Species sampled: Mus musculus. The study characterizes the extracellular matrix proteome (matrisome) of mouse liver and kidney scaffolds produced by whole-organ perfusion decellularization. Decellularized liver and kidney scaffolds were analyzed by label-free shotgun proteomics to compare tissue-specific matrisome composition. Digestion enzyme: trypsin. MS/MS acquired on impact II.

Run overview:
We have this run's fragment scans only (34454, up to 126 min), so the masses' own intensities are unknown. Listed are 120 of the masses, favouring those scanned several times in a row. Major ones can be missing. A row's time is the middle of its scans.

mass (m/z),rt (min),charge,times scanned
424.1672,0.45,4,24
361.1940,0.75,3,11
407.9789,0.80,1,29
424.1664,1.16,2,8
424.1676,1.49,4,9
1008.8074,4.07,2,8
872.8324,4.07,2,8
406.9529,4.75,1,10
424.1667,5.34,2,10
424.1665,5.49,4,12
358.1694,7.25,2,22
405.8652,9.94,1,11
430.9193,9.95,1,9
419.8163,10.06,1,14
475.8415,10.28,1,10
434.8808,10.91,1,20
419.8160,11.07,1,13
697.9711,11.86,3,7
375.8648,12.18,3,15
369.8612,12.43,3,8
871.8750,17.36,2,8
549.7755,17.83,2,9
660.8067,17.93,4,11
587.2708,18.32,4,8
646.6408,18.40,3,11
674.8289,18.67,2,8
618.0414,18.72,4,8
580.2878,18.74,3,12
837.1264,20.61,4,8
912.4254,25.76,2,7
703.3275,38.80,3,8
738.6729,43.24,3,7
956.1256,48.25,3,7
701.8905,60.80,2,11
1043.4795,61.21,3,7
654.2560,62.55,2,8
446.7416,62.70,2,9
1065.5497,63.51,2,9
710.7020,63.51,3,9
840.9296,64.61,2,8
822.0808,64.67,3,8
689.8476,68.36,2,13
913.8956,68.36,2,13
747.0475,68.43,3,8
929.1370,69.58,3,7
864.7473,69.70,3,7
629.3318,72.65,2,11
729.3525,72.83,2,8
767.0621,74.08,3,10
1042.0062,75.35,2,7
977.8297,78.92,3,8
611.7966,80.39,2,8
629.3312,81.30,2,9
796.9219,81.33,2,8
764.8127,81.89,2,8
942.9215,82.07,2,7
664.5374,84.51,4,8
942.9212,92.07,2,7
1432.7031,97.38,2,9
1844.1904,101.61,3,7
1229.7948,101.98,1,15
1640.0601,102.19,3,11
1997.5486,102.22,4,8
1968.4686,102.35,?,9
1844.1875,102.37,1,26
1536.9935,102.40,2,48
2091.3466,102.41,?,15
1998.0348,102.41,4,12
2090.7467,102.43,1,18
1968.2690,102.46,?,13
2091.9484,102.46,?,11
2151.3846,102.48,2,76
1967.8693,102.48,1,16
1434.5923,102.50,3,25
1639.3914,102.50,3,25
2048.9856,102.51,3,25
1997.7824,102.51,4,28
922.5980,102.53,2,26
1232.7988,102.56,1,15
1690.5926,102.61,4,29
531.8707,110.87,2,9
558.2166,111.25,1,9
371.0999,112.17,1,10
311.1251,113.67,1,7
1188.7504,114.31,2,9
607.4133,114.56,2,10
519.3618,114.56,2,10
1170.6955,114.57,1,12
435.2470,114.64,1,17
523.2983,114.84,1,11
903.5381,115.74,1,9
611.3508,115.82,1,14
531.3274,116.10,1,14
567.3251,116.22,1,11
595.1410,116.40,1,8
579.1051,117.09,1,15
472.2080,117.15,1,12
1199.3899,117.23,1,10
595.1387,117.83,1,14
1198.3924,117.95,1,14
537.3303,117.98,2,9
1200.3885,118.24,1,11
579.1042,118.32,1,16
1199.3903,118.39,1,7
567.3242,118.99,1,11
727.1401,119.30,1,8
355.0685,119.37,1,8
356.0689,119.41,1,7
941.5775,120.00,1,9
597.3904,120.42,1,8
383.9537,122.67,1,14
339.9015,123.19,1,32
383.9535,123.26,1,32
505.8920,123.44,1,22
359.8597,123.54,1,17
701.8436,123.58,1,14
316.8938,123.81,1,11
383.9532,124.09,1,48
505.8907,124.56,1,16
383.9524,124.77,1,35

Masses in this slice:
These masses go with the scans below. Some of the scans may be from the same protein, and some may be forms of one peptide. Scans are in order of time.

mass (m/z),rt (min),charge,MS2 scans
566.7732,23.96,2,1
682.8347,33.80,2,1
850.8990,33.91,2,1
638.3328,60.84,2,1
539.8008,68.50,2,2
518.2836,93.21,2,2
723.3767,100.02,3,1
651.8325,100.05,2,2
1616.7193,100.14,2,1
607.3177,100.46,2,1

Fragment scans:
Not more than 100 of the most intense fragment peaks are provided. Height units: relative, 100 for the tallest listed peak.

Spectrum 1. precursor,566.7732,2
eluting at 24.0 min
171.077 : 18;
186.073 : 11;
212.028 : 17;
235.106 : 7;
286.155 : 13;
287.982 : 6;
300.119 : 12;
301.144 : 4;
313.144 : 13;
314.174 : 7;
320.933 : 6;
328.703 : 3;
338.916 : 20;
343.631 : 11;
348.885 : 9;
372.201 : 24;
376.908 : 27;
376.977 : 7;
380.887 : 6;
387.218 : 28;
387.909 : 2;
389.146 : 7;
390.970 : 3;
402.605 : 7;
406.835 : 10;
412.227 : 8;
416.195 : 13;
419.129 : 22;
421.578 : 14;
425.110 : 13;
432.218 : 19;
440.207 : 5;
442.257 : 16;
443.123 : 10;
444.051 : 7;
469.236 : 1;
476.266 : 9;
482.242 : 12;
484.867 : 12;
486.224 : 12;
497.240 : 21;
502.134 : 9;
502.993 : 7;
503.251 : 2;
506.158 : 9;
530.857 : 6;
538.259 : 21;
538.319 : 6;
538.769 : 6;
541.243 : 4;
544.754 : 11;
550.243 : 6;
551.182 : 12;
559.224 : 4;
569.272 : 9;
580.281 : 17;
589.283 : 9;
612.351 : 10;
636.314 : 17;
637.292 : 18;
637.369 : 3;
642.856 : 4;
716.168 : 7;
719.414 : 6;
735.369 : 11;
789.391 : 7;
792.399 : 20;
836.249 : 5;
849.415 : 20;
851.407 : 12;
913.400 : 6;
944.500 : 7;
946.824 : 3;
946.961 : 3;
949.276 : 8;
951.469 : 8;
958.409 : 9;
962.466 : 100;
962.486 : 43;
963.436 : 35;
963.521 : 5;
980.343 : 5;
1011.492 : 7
Top hit: GP[+15.9949]P[+15.9949]GGVGFP[+15.9949]GSR
Probability: 0.75
Protein: Collagen alpha-1(IV) chain (Col4a1, P02463), if the peptide is right
Peak identities: 171.077 is b2, 432.218 is y4, 469.236 is a6, 497.240 is b6, 538.259 is y11^2+, 636.314 is y6, 735.369 is y7, 792.399 is y8, 849.415 is y9, 958.409 is b11, 962.466 is y10

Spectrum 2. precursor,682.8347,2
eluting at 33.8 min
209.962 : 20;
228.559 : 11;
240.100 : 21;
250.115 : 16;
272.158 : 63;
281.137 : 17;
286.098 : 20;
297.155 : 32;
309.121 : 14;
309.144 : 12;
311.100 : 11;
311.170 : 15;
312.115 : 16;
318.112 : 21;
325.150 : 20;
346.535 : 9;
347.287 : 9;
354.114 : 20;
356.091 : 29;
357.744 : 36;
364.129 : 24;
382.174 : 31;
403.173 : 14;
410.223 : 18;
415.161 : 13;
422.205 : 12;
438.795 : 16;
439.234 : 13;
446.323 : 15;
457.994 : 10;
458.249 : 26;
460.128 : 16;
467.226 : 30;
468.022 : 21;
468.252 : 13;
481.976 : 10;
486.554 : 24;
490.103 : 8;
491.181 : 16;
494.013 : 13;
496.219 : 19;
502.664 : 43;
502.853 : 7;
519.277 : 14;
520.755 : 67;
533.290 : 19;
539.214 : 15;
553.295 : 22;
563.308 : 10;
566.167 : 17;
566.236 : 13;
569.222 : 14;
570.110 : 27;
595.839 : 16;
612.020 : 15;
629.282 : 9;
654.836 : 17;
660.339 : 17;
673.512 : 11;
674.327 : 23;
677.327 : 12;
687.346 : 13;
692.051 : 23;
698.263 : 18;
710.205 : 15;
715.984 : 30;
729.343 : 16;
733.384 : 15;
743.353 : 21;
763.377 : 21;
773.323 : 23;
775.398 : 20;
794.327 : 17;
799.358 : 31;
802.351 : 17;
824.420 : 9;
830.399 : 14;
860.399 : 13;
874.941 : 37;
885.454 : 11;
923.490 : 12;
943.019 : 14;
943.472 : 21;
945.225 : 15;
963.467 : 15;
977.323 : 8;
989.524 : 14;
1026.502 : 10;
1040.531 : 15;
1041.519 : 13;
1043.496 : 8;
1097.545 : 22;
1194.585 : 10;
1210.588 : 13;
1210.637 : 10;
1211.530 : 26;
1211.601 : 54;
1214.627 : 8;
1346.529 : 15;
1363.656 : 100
Top hit: GPP[+15.9949]GPP[+15.9949]GPP[+15.9949]GPSFR
Probability: 0.25
Next best: GPP[+15.9949]GPP[+15.9949]GP[+15.9949]PGPSFR (0.10)
These differ only in where the modification sits.
Protein: Collagen alpha-1(XVIII) chain (Col18a1, P39061), if the peptide is right
Peak identities, taking the likeliest candidate: 250.115 is b3-H2O, 297.155 is a4, 325.150 is b4, 422.205 is b5, 520.755 is y10^2+, 674.327 is precursor-NH3^2+, 943.472 is y9, 1040.531 is y10, 1043.496 is b12, 1097.545 is y11, 1210.588 is y12

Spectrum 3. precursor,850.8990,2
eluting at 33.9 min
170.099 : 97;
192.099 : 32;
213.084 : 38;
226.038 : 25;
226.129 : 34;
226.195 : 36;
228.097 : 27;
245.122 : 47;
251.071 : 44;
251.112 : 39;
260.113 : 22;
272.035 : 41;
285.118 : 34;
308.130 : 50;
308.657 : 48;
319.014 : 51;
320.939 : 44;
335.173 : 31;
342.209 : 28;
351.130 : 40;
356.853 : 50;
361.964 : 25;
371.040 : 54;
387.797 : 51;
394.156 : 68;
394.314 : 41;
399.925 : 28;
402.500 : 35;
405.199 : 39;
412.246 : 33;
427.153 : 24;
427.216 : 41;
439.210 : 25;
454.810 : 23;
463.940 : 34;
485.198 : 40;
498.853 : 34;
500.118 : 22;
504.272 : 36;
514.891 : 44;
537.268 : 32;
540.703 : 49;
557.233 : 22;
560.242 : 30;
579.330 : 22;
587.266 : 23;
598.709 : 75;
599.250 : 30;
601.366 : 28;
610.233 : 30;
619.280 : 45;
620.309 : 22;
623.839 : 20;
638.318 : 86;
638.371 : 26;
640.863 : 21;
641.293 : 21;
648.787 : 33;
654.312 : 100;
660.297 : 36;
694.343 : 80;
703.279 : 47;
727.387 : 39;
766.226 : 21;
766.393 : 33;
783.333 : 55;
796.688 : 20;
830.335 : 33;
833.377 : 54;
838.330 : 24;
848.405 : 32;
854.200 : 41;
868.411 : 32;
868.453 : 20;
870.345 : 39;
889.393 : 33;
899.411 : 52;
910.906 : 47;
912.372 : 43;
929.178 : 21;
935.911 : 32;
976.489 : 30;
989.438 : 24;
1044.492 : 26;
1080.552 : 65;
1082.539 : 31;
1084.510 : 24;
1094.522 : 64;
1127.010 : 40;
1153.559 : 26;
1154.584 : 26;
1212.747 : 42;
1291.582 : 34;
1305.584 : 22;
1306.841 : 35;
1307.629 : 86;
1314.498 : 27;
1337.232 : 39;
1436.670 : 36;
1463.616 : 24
Top hit: YTEPGASQTQTGASFR
Probability: 0.45
Protein: Collagen alpha-1(XVIII) chain (Col18a1, P39061), if the peptide is right
Peak identities: 394.156 is b3, 537.268 is y5, 619.280 is b6, 620.309 is y6-H2O, 638.318 is y6, 654.312 is y13^2+, 766.393 is y7, 1082.539 is y10, 1153.559 is y11, 1307.629 is y13, 1436.670 is y14

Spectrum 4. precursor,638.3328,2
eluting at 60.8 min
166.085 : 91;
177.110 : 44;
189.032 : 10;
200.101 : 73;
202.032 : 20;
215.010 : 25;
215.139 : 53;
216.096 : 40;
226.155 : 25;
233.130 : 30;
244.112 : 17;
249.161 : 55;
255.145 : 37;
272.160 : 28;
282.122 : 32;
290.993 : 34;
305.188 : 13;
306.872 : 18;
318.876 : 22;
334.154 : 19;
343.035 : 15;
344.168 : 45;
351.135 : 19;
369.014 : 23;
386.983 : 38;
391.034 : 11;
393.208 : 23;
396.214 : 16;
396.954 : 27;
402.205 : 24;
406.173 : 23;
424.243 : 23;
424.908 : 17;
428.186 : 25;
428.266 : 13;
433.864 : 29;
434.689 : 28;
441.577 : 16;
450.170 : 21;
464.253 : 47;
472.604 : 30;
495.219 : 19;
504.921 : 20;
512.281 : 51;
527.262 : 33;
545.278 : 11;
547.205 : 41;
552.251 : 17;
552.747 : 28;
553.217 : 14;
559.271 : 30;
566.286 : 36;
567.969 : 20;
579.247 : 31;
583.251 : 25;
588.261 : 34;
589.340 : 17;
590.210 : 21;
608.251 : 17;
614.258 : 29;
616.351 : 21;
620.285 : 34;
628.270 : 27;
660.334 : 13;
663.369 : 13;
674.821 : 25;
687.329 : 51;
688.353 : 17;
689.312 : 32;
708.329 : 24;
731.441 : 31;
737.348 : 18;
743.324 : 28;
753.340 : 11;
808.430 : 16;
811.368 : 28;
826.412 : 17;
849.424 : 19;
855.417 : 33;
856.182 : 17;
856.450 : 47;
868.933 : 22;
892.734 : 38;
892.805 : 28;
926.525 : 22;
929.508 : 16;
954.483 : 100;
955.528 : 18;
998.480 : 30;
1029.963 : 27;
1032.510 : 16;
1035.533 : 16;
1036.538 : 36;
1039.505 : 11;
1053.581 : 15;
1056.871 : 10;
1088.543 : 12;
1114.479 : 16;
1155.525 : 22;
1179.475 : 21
Top hit: KDESQVPAVVGF
Probability: 0.60
Protein: Nidogen-1 (Nid1, P10493), if the peptide is right
Peak identities: 166.085 is y1, 344.168 is b6^2+, 588.261 is b5, 687.329 is b6, 855.417 is b8, 954.483 is b9, 1036.538 is b10-NH3

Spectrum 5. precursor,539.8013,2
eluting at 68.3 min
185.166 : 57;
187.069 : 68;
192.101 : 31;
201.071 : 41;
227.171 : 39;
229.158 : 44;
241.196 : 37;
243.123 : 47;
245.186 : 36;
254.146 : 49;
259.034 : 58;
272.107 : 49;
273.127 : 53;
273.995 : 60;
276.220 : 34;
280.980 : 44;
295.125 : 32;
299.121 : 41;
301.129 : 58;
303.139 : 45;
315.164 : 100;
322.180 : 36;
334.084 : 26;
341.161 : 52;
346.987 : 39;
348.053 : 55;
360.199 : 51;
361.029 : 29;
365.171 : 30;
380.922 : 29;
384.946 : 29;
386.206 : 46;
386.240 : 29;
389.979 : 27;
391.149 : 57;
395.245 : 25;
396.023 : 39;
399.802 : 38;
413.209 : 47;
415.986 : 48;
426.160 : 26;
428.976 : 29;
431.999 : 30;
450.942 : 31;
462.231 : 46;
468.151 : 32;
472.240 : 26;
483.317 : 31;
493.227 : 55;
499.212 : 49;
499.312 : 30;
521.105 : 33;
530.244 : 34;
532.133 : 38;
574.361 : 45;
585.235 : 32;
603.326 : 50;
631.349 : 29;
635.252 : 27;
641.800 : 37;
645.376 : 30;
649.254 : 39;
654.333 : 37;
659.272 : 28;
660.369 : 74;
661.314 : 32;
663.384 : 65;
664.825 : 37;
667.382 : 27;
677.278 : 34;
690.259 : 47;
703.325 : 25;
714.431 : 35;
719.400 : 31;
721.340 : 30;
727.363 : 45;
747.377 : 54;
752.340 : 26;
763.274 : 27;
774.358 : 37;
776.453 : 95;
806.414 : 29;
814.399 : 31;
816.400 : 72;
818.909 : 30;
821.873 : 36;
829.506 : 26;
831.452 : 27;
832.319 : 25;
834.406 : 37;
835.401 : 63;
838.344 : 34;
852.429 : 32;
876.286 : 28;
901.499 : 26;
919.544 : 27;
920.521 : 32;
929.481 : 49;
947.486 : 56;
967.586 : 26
Top hit: ILYHGYSLL
Probability: 0.35
Protein: Collagen alpha-1(IV) chain (Col4a1, P02463), if the peptide is right
Peak identities: 227.171 is b2, 245.186 is y2, 747.377 is b6, 806.414 is a7, 816.400 is b7-H2O, 834.406 is b7, 852.429 is y7, 929.481 is b8-H2O, 947.486 is b8

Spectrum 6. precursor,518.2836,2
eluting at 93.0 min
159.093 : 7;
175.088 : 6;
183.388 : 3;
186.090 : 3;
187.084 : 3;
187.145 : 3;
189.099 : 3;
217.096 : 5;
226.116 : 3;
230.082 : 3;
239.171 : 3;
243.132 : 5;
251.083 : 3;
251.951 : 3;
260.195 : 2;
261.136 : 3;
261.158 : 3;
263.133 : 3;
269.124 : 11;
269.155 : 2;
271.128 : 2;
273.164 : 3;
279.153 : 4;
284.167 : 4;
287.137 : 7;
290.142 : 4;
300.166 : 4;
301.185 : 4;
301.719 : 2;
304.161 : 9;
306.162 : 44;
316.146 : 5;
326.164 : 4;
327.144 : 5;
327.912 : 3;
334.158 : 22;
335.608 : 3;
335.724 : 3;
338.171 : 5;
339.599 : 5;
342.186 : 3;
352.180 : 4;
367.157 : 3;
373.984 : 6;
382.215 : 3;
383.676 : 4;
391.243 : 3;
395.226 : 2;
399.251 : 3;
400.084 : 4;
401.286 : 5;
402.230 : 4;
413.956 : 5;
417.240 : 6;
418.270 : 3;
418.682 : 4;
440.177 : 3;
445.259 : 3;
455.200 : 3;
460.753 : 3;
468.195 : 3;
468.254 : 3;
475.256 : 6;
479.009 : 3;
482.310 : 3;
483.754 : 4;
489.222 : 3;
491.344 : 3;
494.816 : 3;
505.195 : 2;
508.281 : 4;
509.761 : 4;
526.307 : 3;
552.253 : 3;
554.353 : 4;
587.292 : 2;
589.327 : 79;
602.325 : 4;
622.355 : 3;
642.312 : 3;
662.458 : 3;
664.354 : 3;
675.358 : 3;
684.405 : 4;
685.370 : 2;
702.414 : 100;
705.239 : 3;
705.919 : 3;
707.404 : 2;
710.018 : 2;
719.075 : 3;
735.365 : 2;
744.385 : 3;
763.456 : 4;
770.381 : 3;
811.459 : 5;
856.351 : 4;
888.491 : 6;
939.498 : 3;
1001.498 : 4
Top hit: FWLATIER
Probability: 0.98
Protein: Collagen alpha-1(IV) chain (Col4a1, P02463)
Peak identities: 159.093 is imm. W, 243.132 is internal-IE, 287.137 is y2-NH3, 304.161 is y2, 306.162 is a2, 316.146 is b2-H2O, 334.158 is b2, 417.240 is y3, 589.327 is y5, 684.405 is y6-H2O, 702.414 is y6, 888.491 is y7

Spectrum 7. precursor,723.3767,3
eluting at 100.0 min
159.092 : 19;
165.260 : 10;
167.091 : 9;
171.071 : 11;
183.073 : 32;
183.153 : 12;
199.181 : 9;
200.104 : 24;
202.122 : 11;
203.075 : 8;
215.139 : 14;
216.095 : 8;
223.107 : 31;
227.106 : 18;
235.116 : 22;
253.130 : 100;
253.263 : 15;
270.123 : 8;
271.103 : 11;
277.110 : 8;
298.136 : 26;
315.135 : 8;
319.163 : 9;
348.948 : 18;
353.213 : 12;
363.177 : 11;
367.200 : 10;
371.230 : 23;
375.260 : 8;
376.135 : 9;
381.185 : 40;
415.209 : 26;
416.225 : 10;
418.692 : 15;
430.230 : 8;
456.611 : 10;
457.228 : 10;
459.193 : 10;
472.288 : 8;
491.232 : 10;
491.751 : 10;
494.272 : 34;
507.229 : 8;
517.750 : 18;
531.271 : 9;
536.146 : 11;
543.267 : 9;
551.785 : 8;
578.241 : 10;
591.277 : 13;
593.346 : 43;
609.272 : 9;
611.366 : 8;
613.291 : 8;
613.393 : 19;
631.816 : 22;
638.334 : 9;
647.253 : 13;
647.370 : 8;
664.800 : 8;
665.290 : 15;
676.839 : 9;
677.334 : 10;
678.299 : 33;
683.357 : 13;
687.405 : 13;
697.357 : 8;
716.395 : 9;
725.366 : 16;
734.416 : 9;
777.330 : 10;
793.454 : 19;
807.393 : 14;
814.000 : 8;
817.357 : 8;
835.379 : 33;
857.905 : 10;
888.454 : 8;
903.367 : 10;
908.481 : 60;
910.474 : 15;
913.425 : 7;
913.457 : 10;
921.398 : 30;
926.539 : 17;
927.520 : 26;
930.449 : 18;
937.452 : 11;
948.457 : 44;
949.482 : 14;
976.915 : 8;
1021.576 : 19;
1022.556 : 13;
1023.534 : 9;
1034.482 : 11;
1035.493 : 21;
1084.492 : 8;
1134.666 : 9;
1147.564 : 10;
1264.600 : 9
Top hit: AQPETSYSGLLIDSLVLQPH
Probability: 0.99
Protein: Laminin subunit beta-2 (Lamb2, Q61292)
Peak identities: 200.104 is b2, 253.130 is y2, 363.177 is y3-H2O, 371.230 is internal-SGLL, 381.185 is y3, 494.272 is y4, 593.346 is y5, 687.405 is y13-H2O^2+, 777.330 is b7, 793.454 is y7, 903.367 is b9-H2O, 908.481 is y8, 921.398 is b9, 1021.576 is y9, 1034.482 is b10, 1134.666 is y10, 1147.564 is b11

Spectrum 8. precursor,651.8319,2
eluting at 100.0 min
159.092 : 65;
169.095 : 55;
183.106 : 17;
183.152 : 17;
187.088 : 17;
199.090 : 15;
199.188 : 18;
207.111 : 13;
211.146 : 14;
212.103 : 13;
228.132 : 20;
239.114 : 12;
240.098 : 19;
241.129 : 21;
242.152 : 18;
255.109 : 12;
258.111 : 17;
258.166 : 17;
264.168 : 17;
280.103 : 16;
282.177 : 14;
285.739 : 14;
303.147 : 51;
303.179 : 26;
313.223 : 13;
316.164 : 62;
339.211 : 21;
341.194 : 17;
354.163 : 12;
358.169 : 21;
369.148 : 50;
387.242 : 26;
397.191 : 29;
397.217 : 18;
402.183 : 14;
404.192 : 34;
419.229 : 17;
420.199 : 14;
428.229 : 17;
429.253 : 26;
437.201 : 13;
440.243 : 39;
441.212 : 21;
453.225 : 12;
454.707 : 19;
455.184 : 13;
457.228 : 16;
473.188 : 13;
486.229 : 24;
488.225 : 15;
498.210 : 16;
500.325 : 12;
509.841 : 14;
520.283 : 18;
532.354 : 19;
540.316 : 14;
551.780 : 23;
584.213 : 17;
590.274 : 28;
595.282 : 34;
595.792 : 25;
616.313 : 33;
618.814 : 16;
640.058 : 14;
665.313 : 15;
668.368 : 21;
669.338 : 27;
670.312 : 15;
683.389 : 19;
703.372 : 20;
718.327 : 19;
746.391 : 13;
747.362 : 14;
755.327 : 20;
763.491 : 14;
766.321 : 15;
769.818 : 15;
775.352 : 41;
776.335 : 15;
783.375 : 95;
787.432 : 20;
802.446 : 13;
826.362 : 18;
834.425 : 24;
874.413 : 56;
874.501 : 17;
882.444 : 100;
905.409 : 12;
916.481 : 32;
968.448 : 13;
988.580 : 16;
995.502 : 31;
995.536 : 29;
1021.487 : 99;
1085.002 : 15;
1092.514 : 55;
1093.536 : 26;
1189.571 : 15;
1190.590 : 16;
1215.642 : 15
Top hit: LPAFVGQWTHF
Probability: 0.99
Protein: Collagen alpha-1(XVIII) chain (Col18a1, P39061)
Peak identities: 159.092 is imm. W, 183.152 is a2, 211.146 is b2, 264.168 is b3-H2O, 282.177 is b3, 303.147 is y2, 316.164 is internal-PAF, 404.192 is y3, 429.253 is b4, 590.274 is y4, 595.282 is y10^2+, 718.327 is y5, 775.352 is y6, 874.413 is y7, 882.444 is b8-NH3, 1021.487 is y8, 1092.514 is y9, 1189.571 is y10

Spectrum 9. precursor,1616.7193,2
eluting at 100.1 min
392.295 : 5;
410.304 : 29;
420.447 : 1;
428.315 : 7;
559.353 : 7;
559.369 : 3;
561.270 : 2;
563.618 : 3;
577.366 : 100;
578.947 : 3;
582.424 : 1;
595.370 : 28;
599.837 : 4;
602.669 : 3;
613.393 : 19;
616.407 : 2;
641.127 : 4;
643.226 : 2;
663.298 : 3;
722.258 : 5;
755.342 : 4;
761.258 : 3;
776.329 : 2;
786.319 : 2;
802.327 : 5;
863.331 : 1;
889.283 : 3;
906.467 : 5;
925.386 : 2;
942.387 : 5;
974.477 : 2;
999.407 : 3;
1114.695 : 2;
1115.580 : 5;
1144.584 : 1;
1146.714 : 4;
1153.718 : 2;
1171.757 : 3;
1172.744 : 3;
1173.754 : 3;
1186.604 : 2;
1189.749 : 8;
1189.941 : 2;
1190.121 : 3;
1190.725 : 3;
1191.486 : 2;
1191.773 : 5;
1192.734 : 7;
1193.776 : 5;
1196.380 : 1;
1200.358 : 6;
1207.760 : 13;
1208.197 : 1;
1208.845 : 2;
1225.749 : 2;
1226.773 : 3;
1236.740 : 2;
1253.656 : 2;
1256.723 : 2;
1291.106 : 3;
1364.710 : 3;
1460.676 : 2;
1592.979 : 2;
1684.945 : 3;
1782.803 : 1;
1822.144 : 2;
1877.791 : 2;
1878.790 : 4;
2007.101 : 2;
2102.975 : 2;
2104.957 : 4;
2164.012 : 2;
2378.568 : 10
Top hit: NDYSYWLSTPEPMPMSM[+15.9949]APISGDNIRPF
Probability: 0.20
Next best: NDYSYWLSTPEPM[+15.9949]PMSMAPISGDNIRPF (0.15); NDYSYWLSTPEPMPM[+15.9949]SMAPISGDNIRPF (0.10)
These differ only in where the modification sits.
Protein: Collagen alpha-1(IV) chain (Col4a1, P02463), if the peptide is right
Peak identities, taking the likeliest candidate: 643.226 is b5, 942.387 is b7, 1186.604 is y11

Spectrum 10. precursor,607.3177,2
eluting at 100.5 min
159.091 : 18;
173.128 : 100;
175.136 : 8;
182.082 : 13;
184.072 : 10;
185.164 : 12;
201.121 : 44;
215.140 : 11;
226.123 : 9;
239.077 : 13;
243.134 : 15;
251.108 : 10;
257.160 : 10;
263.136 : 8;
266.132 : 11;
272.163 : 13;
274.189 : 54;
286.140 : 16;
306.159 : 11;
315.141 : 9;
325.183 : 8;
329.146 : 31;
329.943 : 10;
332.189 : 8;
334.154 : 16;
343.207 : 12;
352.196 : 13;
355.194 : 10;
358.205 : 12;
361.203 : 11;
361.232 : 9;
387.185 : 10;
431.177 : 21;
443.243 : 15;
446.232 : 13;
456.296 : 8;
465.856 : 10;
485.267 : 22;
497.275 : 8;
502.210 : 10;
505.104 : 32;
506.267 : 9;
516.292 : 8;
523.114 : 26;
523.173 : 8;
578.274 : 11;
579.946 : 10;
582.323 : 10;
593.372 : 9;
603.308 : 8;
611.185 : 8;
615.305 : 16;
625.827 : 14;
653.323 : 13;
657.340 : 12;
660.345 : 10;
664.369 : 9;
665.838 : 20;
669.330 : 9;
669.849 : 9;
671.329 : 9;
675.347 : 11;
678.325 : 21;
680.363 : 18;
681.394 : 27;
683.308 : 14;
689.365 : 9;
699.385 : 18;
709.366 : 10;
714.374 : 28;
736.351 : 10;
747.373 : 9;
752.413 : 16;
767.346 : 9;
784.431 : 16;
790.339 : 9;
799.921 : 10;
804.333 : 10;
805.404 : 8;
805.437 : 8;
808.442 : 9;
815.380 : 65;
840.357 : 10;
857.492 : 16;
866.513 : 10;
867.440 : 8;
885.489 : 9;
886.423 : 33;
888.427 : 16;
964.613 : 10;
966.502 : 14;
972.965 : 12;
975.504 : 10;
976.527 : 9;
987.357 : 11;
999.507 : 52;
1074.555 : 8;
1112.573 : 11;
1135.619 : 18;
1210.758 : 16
Top hit: TILAHTMGDVR
Probability: 0.99
Protein: Laminin subunit beta-2 (Lamb2, Q61292)
Peak identities: 215.140 is b2, 257.160 is y2-NH3, 274.189 is y2, 446.232 is y4, 678.325 is y6, 815.380 is y7, 886.423 is y8, 999.507 is y9, 1112.573 is y10

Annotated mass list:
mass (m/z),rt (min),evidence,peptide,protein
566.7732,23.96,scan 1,GP[+15.9949]P[+15.9949]GGVGFP[+15.9949]GSR (uncertain),"Col4a1, if the peptide is right"
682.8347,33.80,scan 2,GPP[+15.9949]GPP[+15.9949]GPP[+15.9949]GPSFR (only a guess),"Col18a1, if the peptide is right"
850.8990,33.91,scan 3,YTEPGASQTQTGASFR (only a guess),"Col18a1, if the peptide is right"
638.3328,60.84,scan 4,KDESQVPAVVGF (uncertain),"Nid1, if the peptide is right"
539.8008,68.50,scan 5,ILYHGYSLL (only a guess),"Col4a1, if the peptide is right"
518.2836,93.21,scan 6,FWLATIER,Col4a1
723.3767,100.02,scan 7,AQPETSYSGLLIDSLVLQPH,Lamb2
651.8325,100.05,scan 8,LPAFVGQWTHF,Col18a1
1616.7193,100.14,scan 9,NDYSYWLSTPEPMPMSM[+15.9949]APISGDNIRPF (only a guess),"Col4a1, if the peptide is right"
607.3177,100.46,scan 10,TILAHTMGDVR,Lamb2

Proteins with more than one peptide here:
- Scans 7 and 10: 2 peptides of Laminin subunit beta-2 (Lamb2, Q61292). These scans cover residues 705-724 and 1572-1582 of its 1799 residues.